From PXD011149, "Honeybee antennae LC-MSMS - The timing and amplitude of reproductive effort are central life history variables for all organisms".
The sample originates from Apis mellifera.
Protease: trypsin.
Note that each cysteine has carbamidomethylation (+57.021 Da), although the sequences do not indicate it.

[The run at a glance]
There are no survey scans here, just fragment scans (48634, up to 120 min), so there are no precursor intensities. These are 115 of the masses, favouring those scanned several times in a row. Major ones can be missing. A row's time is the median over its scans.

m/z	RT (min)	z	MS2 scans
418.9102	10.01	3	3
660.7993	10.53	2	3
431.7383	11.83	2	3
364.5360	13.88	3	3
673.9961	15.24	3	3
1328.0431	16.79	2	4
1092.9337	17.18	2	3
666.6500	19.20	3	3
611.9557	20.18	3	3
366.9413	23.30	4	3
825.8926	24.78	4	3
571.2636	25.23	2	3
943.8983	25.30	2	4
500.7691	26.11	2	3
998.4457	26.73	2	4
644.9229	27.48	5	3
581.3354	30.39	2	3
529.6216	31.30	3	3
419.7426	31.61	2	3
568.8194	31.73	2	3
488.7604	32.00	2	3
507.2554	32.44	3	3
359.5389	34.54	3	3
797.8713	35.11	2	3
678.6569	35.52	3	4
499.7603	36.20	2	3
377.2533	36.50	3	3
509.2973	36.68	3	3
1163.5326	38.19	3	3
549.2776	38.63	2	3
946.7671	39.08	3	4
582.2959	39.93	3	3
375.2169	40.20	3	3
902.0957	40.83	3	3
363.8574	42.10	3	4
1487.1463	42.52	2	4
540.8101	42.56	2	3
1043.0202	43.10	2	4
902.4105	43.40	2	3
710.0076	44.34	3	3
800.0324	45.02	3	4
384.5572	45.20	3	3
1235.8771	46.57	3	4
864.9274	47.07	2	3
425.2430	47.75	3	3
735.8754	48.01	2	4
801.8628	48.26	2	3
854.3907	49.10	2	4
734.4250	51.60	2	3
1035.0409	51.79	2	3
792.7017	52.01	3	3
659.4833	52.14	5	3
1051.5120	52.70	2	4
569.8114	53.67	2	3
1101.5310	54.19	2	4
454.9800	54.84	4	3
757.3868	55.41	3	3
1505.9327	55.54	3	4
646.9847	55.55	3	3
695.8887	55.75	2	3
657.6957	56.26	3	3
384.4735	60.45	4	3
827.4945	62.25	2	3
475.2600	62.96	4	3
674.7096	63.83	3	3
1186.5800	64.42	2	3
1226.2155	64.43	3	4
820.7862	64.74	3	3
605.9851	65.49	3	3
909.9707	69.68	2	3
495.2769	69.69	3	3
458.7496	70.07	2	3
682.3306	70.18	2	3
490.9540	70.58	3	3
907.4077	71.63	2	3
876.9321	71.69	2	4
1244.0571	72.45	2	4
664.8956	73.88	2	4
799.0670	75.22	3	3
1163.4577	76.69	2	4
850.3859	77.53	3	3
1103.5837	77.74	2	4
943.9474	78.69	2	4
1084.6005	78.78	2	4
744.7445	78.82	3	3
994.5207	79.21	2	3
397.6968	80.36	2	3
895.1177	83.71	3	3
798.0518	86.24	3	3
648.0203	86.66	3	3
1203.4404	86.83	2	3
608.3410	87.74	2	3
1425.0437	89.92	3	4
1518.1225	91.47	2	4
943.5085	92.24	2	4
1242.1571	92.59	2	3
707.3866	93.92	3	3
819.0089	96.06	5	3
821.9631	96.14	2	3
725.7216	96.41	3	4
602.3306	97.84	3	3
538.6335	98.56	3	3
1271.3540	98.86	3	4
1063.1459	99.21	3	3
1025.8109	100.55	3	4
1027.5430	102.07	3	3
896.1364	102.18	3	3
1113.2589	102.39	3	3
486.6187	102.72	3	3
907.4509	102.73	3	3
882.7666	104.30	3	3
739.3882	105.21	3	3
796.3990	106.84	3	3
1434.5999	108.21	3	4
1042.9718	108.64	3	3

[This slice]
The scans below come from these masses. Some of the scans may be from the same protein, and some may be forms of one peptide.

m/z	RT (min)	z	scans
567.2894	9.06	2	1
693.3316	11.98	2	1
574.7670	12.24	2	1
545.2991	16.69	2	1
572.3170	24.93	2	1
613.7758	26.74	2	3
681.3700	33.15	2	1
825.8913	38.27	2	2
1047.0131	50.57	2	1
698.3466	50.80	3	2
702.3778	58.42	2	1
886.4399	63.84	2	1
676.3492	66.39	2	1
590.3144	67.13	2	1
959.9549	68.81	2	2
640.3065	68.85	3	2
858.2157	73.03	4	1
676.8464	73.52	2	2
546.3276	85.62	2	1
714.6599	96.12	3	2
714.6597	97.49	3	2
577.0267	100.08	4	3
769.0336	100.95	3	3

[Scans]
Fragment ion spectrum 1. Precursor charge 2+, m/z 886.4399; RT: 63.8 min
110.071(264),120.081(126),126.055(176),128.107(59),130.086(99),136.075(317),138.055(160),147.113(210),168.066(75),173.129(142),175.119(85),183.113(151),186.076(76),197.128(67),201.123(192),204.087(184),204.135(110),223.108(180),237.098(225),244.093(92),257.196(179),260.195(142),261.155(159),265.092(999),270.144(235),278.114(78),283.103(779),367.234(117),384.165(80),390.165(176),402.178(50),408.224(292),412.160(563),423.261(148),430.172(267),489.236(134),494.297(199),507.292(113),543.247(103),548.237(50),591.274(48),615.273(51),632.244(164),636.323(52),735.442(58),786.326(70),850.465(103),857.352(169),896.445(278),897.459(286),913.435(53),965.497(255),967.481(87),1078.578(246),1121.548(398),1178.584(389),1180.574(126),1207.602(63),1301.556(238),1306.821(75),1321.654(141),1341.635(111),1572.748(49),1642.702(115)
Peak assignments:
y1-NH3 130.09
imm. Y 136.08
y1 147.11
a2 173.13
b2-H2O 183.11
b2 201.12
y2 260.20
b3-H2O 270.14
y3 423.26
y4 494.30
b5-NH3 548.24
y6 735.44
y7 850.47
y8 965.50
y9 1078.58
y11 1321.65
Match: VTSYNELDDQLAYLK, confident

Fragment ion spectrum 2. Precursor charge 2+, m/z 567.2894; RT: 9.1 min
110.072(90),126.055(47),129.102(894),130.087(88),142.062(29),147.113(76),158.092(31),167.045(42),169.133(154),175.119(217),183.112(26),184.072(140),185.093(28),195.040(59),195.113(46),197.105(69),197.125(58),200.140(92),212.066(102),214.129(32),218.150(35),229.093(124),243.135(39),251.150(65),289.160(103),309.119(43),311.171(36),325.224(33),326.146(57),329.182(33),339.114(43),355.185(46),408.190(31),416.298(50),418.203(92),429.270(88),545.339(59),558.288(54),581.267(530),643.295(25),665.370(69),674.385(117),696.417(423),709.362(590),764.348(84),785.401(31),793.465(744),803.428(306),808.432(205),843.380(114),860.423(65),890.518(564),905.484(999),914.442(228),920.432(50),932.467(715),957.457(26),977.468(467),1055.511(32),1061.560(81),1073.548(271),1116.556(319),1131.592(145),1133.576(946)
Peak assignments:
y1-NH3 158.09
y1 175.12
b2-NH3 212.07
y2-H2O 214.13
b2 229.09
y3 289.16
b3-NH3 309.12
internal NPV 311.17
internal PVK 325.22
b3 326.15
y6 2+ 355.19
b4-NH3 408.19
y4 418.20
p-H2O 2+ 558.29
y5 581.27
y6 709.36
y7 808.43
y8 905.48
p 1133.58
Match: NNPVKYEGGR, confident

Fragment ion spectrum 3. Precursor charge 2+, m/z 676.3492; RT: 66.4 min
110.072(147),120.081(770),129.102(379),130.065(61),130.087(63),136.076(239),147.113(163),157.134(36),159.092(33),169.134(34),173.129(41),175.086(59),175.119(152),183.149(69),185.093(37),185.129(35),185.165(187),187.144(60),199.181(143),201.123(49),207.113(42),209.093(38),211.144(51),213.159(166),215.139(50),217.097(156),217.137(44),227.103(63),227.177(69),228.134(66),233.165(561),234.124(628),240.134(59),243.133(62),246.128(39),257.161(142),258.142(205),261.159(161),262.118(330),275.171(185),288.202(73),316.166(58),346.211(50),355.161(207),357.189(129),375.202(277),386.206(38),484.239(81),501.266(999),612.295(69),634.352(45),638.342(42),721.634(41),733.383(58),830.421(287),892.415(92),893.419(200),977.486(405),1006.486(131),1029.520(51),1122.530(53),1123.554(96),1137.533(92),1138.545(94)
Peak assignments:
imm. F 120.08
y1-H2O 129.10
y1-NH3 130.09
y1 147.11
internal SL-CO 173.13
internal SL 201.12
internal EP-H2O 209.09
internal LE-CO 215.14
internal EP 227.10
internal FL-CO 233.17
a2 234.12
internal LE 243.13
y2-H2O 257.16
y2-NH3 258.14
internal FL 261.16
b2 262.12
y2 275.17
internal PEQ 355.16
b3-H2O 357.19
b3 375.20
y3-H2O 386.21
y4-NH3 484.24
y4 501.27
y5-H2O 612.30
y7 830.42
y8 977.49
Match: NFLFSLEPEQK, confident

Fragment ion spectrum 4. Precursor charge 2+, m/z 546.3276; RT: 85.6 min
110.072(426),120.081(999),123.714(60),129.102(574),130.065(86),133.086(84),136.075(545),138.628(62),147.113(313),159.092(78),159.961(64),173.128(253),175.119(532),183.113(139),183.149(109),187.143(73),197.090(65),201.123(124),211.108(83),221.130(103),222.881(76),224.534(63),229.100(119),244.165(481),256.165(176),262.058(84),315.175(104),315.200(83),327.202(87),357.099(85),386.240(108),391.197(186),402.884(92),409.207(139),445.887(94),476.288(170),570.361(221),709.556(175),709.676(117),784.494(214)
Peak assignments: -
Match: unassigned

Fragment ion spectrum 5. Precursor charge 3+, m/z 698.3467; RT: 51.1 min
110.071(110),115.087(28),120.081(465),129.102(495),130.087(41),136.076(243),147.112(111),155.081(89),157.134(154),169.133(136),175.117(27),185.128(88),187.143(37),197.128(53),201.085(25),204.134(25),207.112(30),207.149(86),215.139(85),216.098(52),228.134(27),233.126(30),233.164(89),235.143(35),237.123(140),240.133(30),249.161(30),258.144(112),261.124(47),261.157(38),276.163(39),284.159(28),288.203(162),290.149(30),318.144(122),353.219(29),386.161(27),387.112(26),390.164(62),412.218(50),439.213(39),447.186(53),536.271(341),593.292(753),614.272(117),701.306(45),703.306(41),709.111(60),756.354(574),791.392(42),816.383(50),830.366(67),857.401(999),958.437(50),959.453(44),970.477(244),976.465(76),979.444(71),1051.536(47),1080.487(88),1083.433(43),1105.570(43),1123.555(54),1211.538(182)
Peak assignments:
imm. F 120.08
y1-H2O 129.10
y1-NH3 130.09
imm. Y 136.08
y1 147.11
internal GP 155.08
internal PV-CO 169.13
internal IT-CO 187.14
internal PV 197.13
internal IT 215.14
internal SQ 216.10
b4-NH3 2+ 228.13
internal PY-CO 233.13
internal FI-CO 233.16
y2-H2O 258.14
internal PY 261.12
internal FI 261.16
internal PVS 284.16
internal YGP 318.14
internal PYE 390.16
internal PVSQ 412.22
y3 439.21
internal GPYE 447.19
y4 536.27
y5 593.29
internal PVSQSD 614.27
y6 756.35
y7 857.40
b9-NH3 959.45
y8 970.48
b9 976.47
b10 1123.56
Match: FKPVSQSDSFITYGPYEK, fairly confident

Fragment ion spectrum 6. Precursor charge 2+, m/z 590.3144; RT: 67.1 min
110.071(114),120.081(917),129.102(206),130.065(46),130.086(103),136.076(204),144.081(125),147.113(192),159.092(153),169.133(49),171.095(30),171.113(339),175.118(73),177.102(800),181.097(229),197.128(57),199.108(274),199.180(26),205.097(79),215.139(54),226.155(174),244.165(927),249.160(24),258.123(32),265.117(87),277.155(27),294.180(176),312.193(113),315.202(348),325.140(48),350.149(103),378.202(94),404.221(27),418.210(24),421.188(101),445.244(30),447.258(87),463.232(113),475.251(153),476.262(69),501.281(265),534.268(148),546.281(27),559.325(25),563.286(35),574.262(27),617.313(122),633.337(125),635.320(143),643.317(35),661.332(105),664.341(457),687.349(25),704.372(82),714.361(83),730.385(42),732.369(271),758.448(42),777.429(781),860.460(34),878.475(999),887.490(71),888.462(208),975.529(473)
Peak assignments:
imm. F 120.08
y1-H2O 129.10
y1-NH3 130.09
imm. Y 136.08
y1 147.11
imm. W 159.09
internal PT-CO 171.11
a2 177.10
internal PT-H2O 181.10
internal TL-H2O 197.13
internal PT 199.11
b2 205.10
internal TL 215.14
y2-H2O 226.16
y2 244.17
internal LY-CO 249.16
internal WA 258.12
internal LY 277.16
internal PTL-H2O 294.18
internal PTL 312.19
y3 315.20
internal YW 350.15
internal TLY 378.20
internal YWA 421.19
internal LYW 463.23
internal PTLY 475.25
y4 501.28
internal LYWA 534.27
b6-H2O 661.33
y5 664.34
internal PTLYWA 732.37
y6 777.43
y7-H2O 860.46
y7 878.48
y8 975.53
Match: GFPTLYWAPK, confident

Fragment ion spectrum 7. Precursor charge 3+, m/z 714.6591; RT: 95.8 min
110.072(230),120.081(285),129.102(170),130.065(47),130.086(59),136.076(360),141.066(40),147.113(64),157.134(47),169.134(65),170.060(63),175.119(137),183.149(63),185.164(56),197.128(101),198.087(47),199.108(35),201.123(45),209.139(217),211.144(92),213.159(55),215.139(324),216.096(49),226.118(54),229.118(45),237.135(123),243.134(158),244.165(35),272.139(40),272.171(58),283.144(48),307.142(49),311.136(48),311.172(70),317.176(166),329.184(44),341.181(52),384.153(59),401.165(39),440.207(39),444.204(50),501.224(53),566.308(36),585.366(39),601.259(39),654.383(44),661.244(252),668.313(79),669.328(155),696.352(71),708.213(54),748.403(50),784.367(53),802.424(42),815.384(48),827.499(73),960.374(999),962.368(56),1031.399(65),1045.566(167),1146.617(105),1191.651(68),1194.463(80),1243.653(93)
Peak assignments:
imm. H 110.07
imm. F 120.08
y1-H2O 129.10
y1-NH3 130.09
imm. Y 136.08
y1 147.11
internal LV-CO 185.16
internal NT-H2O 198.09
internal LV 213.16
a2 215.14
internal NT 216.10
b2 243.13
internal FY-CO 283.14
y2 307.14
internal FY 311.14
a3 329.18
b4-H2O 440.21
y3 444.20
y4 501.22
y5 661.24
y7 960.37
y8 1031.40
y9 1194.46
Match: LENTLVMFYAPW(ox)CGHCK, fairly confident; LENTLVMFYAP(ox)WCGHCK, doubtful

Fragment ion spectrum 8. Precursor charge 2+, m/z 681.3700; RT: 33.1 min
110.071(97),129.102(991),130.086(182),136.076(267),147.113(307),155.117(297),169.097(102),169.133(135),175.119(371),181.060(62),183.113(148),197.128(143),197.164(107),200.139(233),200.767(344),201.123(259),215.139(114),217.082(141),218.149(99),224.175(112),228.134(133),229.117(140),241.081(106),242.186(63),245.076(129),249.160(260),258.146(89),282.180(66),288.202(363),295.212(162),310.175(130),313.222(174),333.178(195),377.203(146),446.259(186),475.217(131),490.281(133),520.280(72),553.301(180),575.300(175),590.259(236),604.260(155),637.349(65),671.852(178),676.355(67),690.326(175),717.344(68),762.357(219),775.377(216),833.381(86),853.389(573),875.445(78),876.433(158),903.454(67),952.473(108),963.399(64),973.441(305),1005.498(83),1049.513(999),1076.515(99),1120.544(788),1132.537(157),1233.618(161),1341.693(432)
Peak assignments:
y1-H2O 129.10
y1-NH3 130.09
imm. Y 136.08
y1 147.11
b2-H2O 224.18
b2 242.19
y2-H2O 258.15
internal LAP 282.18
b3-H2O 295.21
b3 313.22
y3 333.18
y4 446.26
internal PVYD 475.22
y5 575.30
internal PVYDE 604.26
y6 690.33
internal PVYDEL 717.34
y7 853.39
y8 952.47
y9 1049.51
y10 1120.54
y11 1233.62
Match: KLAPVYDELGEK, confident

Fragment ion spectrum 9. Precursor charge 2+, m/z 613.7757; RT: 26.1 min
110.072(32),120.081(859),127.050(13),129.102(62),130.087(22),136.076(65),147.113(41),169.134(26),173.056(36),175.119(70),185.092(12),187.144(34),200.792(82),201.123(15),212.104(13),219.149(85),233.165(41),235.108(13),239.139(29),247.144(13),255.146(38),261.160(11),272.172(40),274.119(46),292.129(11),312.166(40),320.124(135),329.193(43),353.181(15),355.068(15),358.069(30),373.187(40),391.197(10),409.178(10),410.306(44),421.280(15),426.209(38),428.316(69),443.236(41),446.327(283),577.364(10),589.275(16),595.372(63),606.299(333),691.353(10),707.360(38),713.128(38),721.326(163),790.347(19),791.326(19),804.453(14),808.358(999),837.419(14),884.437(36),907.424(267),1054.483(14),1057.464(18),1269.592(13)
Peak assignments:
imm. F 120.08
imm. Y 136.08
b2 173.06
y1 175.12
internal FV-CO 219.15
internal FV 247.14
y2-NH3 255.15
y2 272.17
a3 292.13
y3-NH3 312.17
b3 320.12
y3 329.19
y4-NH3 426.21
y4 443.24
y5-NH3 589.28
y5 606.30
y6 721.33
y7-H2O 790.35
y7-NH3 791.33
y7 808.36
y8 907.42
Match: GDFVSDYNGPR, confident

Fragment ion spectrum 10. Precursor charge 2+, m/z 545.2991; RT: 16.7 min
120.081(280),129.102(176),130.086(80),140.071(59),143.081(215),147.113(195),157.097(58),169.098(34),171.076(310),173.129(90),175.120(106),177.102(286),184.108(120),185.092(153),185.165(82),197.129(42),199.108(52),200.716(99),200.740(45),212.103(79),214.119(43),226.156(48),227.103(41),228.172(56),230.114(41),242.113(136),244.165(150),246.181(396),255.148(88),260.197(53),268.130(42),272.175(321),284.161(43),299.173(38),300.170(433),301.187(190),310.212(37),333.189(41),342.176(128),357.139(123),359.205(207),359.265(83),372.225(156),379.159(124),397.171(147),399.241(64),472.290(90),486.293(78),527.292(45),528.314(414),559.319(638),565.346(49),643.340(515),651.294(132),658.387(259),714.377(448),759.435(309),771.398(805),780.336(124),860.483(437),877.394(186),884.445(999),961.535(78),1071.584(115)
Peak assignments:
y1 175.12
b2-H2O 212.10
b2 230.11
y3-NH3 342.18
y3 359.21
y4 472.29
y5 559.32
y6 658.39
b7-NH3 714.38
y7 759.44
y8 860.48
y9 961.54
Match: QTTTVSLPSR, confident

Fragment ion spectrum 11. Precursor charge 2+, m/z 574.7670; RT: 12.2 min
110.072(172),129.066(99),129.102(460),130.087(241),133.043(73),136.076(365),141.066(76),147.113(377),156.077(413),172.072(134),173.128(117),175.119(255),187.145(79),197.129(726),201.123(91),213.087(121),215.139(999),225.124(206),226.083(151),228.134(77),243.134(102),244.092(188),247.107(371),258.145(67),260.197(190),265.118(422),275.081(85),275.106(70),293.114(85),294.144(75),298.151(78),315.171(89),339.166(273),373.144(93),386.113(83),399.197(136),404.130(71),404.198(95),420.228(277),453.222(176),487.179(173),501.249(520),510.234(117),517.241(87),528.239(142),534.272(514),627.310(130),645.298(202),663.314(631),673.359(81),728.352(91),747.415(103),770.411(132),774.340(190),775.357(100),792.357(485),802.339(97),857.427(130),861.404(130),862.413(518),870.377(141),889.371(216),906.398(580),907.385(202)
Peak assignments:
y1-H2O 129.10
y1-NH3 130.09
imm. C(cam) 133.04
y1 147.11
a2 215.14
b2-H2O 225.12
internal NE-H2O 226.08
internal LN 228.13
b2 243.13
internal NE 244.09
y2 260.20
internal NC 275.08
b3-H2O 339.17
y3 420.23
internal NEEN 487.18
y4-NH3 517.24
y4 534.27
y5-H2O 645.30
y5 663.31
y6-H2O 774.34
y6 792.36
y7-NH3 889.37
y7 906.40
Match: ELNEENCLK, confident
Another precursor seems to contribute: EYETVETAAH, charge 2, m/z 575.26; its peaks: y1 156.08, b2 293.11, y3 298.15, y4 399.20, y5 528.24, y6 627.31

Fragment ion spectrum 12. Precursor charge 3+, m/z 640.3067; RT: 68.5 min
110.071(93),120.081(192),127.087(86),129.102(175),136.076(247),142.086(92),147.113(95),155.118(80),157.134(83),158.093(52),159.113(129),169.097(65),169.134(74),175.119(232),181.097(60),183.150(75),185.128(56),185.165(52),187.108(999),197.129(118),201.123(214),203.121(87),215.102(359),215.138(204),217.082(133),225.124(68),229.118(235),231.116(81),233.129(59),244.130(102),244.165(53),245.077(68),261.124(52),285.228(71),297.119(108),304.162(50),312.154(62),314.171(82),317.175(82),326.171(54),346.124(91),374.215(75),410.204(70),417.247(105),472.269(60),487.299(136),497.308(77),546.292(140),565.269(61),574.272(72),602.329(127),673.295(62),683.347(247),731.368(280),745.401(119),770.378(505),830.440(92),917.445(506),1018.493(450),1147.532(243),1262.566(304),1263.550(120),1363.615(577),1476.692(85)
Peak assignments:
imm. H 110.07
imm. F 120.08
y1-NH3 158.09
y1 175.12
a2 187.11
internal LT-H2O 197.13
internal VE-CO 201.12
b2 215.10
internal LT 215.14
internal TD 217.08
internal VE 229.12
internal DE 245.08
y2 304.16
b3 314.17
internal TDE 346.12
y3 417.25
y4 546.29
y9-H2O 2+ 565.27
y9 2+ 574.27
y5 683.35
y6 770.38
y7 917.45
y8 1018.49
y9 1147.53
y10 1262.57
y11 1363.62
y12 1476.69
Match: DVVELTDETFSHELER, confident

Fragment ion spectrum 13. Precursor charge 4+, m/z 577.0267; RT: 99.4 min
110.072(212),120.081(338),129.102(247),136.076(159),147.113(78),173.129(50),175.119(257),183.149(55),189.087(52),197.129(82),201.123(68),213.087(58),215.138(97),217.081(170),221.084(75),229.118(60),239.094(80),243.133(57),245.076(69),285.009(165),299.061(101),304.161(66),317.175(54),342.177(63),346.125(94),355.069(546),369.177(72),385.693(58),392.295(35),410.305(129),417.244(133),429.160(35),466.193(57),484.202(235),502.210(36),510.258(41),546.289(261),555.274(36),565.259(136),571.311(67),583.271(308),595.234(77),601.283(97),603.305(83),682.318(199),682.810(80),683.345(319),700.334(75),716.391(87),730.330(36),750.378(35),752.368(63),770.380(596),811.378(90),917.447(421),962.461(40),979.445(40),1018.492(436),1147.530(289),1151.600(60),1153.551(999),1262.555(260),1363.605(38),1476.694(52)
Relative to scan 12, this peptide measures about 386.18 Da heavier. The peaks in common include scan 12's y5, y6, y7, y8, y9, y10, y11 and y12. Moved by the same mass: that scan's b2 to 601.28 (b5 here).
Peak assignments:
imm. H 110.07
imm. F 120.08
y1 175.12
internal TD-CO 189.09
internal LT-H2O 197.13
internal VE-CO 201.12
internal LT 215.14
internal TD 217.08
internal VE 229.12
internal EL 243.13
internal DE 245.08
y2 304.16
y5 2+ 342.18
internal TDE 346.13
b3-H2O 369.18
y6 2+ 385.69
y3 417.24
b4-H2O 484.20
b4 502.21
y4 546.29
y9-H2O 2+ 565.26
b5-H2O 583.27
b5 601.28
y11 2+ 682.32
y5 683.35
y12-NH3 2+ 730.33
y6-H2O 752.37
y6 770.38
b7-H2O 811.38
y7 917.45
y8 1018.49
y9 1147.53
y10 1262.56
y11 1363.61
y12 1476.69
Match: EEKDVVELTDETFSHELER, confident

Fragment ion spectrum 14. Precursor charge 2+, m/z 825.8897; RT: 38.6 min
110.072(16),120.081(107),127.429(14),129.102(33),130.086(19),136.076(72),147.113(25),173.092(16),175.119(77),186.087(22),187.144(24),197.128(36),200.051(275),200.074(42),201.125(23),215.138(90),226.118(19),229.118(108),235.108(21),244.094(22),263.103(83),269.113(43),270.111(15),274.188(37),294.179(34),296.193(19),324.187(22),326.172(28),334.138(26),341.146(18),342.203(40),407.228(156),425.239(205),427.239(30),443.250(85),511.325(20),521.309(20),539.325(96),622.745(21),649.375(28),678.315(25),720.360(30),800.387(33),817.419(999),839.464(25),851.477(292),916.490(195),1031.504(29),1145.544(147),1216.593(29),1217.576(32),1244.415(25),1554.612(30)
Peak assignments:
imm. F 120.08
imm. Y 136.08
internal AT 173.09
y1 175.12
internal AN 186.09
internal VP 197.13
internal EV-CO 201.13
internal EV 229.12
a2 235.11
b2 263.10
y2 274.19
b3 334.14
y6 720.36
y7-NH3 800.39
y7 817.42
y8 916.49
y9 1031.50
y10 1145.54
y11 1216.59
Match: FDATANDVPGPYEVR, confident

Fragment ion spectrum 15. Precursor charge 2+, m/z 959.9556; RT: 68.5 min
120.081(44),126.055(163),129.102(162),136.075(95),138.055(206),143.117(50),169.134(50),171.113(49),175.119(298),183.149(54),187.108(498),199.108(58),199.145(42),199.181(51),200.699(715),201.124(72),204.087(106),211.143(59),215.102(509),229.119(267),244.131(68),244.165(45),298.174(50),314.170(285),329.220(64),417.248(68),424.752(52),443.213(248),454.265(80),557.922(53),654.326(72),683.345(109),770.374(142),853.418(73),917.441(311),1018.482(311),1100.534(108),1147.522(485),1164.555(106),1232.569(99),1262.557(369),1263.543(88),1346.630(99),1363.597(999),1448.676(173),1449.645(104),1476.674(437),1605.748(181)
The same neutral mass as scan 12, in a different charge state and at about the same time. Recurring here: that scan's y5, y6, y7, y8, y9, y10, y11 and y12.
Peak assignments:
imm. F 120.08
y1 175.12
a2 187.11
internal VV 199.15
internal VE-CO 201.12
b2 215.10
internal VE 229.12
b3 314.17
y3 417.25
b4 443.21
y5 683.35
y6 770.37
y7 917.44
y8 1018.48
y9 1147.52
y10 1262.56
y11 1363.60
y12 1476.67
y13 1605.75
Match: DVVELTDETFSHELER, confident

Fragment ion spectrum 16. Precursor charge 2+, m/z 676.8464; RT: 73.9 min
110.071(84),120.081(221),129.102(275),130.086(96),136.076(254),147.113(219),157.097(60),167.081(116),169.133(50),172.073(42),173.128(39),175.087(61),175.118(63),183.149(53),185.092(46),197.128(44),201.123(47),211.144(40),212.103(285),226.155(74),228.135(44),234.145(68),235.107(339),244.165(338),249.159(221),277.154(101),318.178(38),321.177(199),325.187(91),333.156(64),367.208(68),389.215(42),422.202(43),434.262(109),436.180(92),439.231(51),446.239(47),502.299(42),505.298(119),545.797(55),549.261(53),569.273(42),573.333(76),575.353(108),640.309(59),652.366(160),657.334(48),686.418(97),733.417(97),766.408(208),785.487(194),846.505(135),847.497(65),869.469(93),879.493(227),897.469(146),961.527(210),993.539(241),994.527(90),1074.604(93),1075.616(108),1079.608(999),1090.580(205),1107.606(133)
Peak assignments:
imm. F 120.08
y1-H2O 129.10
y1-NH3 130.09
y1 147.11
y2 234.15
a2 235.11
y3 321.18
internal PNL 325.19
internal NFA 333.16
y4 434.26
internal PNLN 439.23
internal LNFA 446.24
y5 505.30
y10 2+ 545.80
b5-H2O 569.27
y6 652.37
internal PNLNFA 657.33
y7 766.41
y8 879.49
y9 993.54
y10 1090.58
Match: DFPNLNFAISSK, confident

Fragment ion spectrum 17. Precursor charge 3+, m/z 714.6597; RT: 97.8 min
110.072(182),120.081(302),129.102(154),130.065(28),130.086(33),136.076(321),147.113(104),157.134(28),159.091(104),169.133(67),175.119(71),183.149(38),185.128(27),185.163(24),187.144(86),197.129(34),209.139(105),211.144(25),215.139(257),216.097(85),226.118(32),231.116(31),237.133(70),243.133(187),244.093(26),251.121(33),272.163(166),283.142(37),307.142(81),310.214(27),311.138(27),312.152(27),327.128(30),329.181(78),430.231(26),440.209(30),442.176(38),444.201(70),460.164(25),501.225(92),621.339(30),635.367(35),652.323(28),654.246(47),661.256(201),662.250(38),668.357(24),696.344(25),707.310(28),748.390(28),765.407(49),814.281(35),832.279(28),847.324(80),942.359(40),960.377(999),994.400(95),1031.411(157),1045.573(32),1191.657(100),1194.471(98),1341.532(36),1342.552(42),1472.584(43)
Same precursor as scan 7, but 2 min later. A modification may sit on another residue here, which would move the fragments between the two sites. Shared peaks include scan 7's y1, y2, y3, y4, y5, y7, y8 and y9.
Peak assignments:
imm. H 110.07
imm. F 120.08
y1-H2O 129.10
y1-NH3 130.09
imm. Y 136.08
y1 147.11
imm. W 159.09
a2 215.14
internal NT 216.10
internal VM 231.12
b2 243.13
internal EN 244.09
internal FY-CO 283.14
y2 307.14
internal FY 311.14
a3 329.18
b4-H2O 440.21
internal MFY 442.18
y3 444.20
internal P(ox)WC 460.16
y4 501.23
internal P(ox)WCGH 654.25
y5 661.26
y6 847.32
y7 960.38
y8 1031.41
y9 1194.47
y10 1341.53
y11 1472.58
Match: LENTLVMFYAP(ox)WCGHCK, tentative; LENTLVMFYAPW(ox)CGHCK, doubtful

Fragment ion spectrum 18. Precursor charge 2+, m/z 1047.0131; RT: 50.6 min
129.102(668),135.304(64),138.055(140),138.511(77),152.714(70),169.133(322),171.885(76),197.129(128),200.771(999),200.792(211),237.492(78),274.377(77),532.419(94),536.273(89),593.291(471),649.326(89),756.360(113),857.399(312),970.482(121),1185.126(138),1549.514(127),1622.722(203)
The same neutral mass as scan 5, at another charge. Recurring here: that scan's y4, y5, y6, y7 and y8.
Peak assignments:
y1-H2O 129.10
y4 536.27
y5 593.29
y6 756.36
y7 857.40
y8 970.48
Match: FKPVSQSDSFITYGPYEK, fairly confident

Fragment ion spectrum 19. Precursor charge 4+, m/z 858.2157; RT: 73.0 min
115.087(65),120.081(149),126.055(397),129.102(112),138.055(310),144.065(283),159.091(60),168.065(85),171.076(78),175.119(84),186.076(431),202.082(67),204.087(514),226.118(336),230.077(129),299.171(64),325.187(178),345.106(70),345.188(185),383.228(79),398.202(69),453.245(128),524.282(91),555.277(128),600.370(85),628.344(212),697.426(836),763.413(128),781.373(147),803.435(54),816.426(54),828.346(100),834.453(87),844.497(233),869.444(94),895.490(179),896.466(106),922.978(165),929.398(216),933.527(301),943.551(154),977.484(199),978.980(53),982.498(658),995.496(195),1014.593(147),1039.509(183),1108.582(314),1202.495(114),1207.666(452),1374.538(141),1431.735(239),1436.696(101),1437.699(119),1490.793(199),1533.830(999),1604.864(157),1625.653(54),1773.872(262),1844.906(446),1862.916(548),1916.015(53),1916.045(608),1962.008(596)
Peak assignments: -
Match: no confident match

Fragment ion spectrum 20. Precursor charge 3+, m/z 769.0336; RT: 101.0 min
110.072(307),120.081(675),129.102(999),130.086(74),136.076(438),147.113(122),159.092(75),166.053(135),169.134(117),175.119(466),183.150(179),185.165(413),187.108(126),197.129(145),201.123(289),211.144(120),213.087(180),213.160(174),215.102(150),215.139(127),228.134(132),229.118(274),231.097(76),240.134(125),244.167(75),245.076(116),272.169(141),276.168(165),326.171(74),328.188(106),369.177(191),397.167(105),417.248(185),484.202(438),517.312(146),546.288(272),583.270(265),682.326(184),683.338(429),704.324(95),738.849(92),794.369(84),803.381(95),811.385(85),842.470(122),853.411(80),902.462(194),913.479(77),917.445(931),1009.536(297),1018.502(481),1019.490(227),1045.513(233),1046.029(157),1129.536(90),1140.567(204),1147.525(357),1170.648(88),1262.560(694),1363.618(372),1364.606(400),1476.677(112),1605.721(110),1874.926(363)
The same neutral mass as scan 13, in a different charge state, but 2 min later. Recurring here: that scan's y4, y5, y7, y8, y9, y10, y11 and y12.
Peak assignments:
imm. H 110.07
imm. F 120.08
y1 175.12
internal DV-CO 187.11
internal LT-H2O 197.13
internal VE-CO 201.12
internal DV 215.10
internal LT 215.14
internal VE 229.12
a2 231.10
internal DE 245.08
internal VVE 328.19
b3-H2O 369.18
y3 417.25
b4-H2O 484.20
y4 546.29
b5-H2O 583.27
y5 683.34
y12 2+ 738.85
y13-H2O 2+ 794.37
y13 2+ 803.38
b7-H2O 811.39
y7 917.45
y8 1018.50
y9-H2O 1129.54
y9 1147.53
y10 1262.56
y11 1363.62
y12 1476.68
y13 1605.72
Match: EEKDVVELTDETFSHELER, confident

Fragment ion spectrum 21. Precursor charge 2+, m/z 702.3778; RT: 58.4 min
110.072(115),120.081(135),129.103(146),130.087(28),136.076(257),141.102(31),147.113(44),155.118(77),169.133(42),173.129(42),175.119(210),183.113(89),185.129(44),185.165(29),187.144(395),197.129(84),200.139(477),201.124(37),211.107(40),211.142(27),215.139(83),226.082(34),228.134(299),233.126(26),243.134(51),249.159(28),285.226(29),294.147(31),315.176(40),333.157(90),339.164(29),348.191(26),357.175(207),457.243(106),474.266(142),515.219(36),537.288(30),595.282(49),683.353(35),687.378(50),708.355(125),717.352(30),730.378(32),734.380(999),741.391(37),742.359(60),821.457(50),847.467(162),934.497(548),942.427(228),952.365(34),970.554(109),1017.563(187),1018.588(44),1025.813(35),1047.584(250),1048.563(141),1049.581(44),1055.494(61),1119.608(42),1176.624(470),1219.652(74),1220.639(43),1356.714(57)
Peak assignments:
imm. Y 136.08
internal LS-CO 173.13
y1 175.12
internal LS-H2O 183.11
a2 200.14
internal LS 201.12
b2-NH3 211.11
internal LP 211.14
internal IE-CO 215.14
b2 228.13
internal IE 243.13
b3-H2O 339.16
b3 357.18
y4-NH3 457.24
y4 474.27
y6-NH3 717.35
y6 734.38
y7 847.47
y8 934.50
y9 1047.58
y10 1176.62
Match: NIELSLPYPTTR, confident

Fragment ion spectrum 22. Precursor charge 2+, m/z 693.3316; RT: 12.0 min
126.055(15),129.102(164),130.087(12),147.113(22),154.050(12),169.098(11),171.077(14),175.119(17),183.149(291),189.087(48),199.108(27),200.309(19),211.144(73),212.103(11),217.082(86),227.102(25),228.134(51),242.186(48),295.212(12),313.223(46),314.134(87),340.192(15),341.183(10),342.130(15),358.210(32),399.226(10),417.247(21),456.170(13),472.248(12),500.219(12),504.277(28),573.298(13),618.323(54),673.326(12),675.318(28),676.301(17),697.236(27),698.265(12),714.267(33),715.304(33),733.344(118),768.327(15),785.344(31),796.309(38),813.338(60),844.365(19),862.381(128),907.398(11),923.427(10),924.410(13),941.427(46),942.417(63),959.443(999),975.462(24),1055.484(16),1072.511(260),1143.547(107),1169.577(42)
Peak assignments:
y1-H2O 129.10
y1-NH3 130.09
y1 147.11
internal PI-CO 183.15
a2 189.09
internal EP-CO 199.11
internal PI 211.14
b2 217.08
internal EP 227.10
b3 314.13
internal PED 342.13
y4 417.25
internal PEDN 456.17
y5 504.28
y6 618.32
y7 733.34
b7 768.33
y8-H2O 844.37
y8 862.38
y9-H2O 941.43
y9-NH3 942.42
y9 959.44
y10-NH3 1055.48
y10 1072.51
y11 1169.58
Match: SEPIPEDNSGNVK, confident
Another precursor seems to contribute: LKAPIECTNPNK, charge 2, m/z 692.87; its peaks: b2 242.19, b3 313.22, y3 358.21, y4 472.25, y5 573.30, y10 1143.55

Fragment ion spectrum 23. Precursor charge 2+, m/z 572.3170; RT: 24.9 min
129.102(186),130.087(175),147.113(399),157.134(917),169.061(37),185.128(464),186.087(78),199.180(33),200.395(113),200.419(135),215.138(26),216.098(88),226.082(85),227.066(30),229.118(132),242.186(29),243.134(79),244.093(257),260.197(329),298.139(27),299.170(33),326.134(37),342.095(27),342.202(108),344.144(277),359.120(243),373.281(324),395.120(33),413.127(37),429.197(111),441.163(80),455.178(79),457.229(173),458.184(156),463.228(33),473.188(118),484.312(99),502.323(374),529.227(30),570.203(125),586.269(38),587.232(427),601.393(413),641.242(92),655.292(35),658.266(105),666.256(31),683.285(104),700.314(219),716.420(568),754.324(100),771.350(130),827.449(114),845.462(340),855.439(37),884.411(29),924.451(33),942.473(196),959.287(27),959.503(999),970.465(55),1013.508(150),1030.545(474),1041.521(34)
Peak assignments:
y1-H2O 129.10
y1-NH3 130.09
y1 147.11
a2 157.13
b2 185.13
internal AN 186.09
internal EI-CO 215.14
internal NE-CO 216.10
internal NE-H2O 226.08
internal VE 229.12
y2-H2O 242.19
internal EI 243.13
internal NE 244.09
y2 260.20
b3 299.17
internal EDV-H2O 326.13
internal VEI 342.20
internal EDV 344.14
internal NED 359.12
y3 373.28
internal DVEI 457.23
internal NEDV 458.18
internal EDVE 473.19
y4-H2O 484.31
y4 502.32
y5 601.39
y6 716.42
b7-NH3 754.32
b7 771.35
y7-H2O 827.45
y7 845.46
y8-NH3 942.47
y8 959.50
y9-NH3 1013.51
y9 1030.55
Match: LANEDVEIIK, confident

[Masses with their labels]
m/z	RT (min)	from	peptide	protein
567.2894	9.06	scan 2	NNPVKYEGGR	Protein disulfide-isomerase (A0A7M7TFL1)
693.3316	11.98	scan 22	SEPIPEDNSGNVK	Protein disulfide-isomerase (A0A7M7TFL1)
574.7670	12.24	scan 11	ELNEENCLK	Protein disulfide-isomerase (A0A7M7TFL1)
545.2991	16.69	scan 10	QTTTVSLPSR	Rpn1
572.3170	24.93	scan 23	LANEDVEIIK	Protein disulfide-isomerase (A0A7M7TFL1)
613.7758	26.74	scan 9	GDFVSDYNGPR	Protein disulfide-isomerase (A0A7M7TFL1)
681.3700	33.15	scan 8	KLAPVYDELGEK	Protein disulfide-isomerase (A0A7M7TFL1)
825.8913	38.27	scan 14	FDATANDVPGPYEVR	Protein disulfide-isomerase (A0A7M7TFL1)
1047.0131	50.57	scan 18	FKPVSQSDSFITYGPYEK	Rpn1
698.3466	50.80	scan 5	FKPVSQSDSFITYGPYEK	Rpn1
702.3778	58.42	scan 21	NIELSLPYPTTR	Rpn1
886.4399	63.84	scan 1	VTSYNELDDQLAYLK	Rpn1
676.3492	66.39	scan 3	NFLFSLEPEQK	Rpn1
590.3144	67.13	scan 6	GFPTLYWAPK	Protein disulfide-isomerase (A0A7M7TFL1)
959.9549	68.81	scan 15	DVVELTDETFSHELER	Protein disulfide-isomerase (A0A7M7TFL1)
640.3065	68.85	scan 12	DVVELTDETFSHELER	Protein disulfide-isomerase (A0A7M7TFL1)
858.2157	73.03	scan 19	unknown	-
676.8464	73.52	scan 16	DFPNLNFAISSK	Protein disulfide-isomerase (A0A7M7TFL1)
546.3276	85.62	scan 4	unknown	-
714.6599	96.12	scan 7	LENTLVMFYAPW(ox)CGHCK (site uncertain)	Protein disulfide-isomerase (A0A7M7TFL1)
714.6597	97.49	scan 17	LENTLVMFYAP(ox)WCGHCK (site uncertain)	Protein disulfide-isomerase (A0A7M7TFL1)
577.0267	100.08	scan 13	EEKDVVELTDETFSHELER	Protein disulfide-isomerase (A0A7M7TFL1)
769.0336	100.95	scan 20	EEKDVVELTDETFSHELER	Protein disulfide-isomerase (A0A7M7TFL1)

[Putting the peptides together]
- Scans 1, 3, 5, 10, 18 and 21: 5 peptides of Dolichyl-diphosphooligosaccharide--protein glycosyltransferase subunit 1 (Rpn1, A0A7M6UGK8). These scans cover residues 69-79, 170-179, 187-204, 379-390 and 489-503 of its 608 residues.
- Scans 2, 6, 7, 8, 9, 11, 12, 13, 14, 15, 16, 17, 20, 22 and 23: 12 peptides of Protein disulfide-isomerase (LOC409911, A0A7M7TFL1). These scans cover residues 19-54, 106-116, 135-143, 281-292, 353-365, 397-443 and 447-456 of its 490 residues.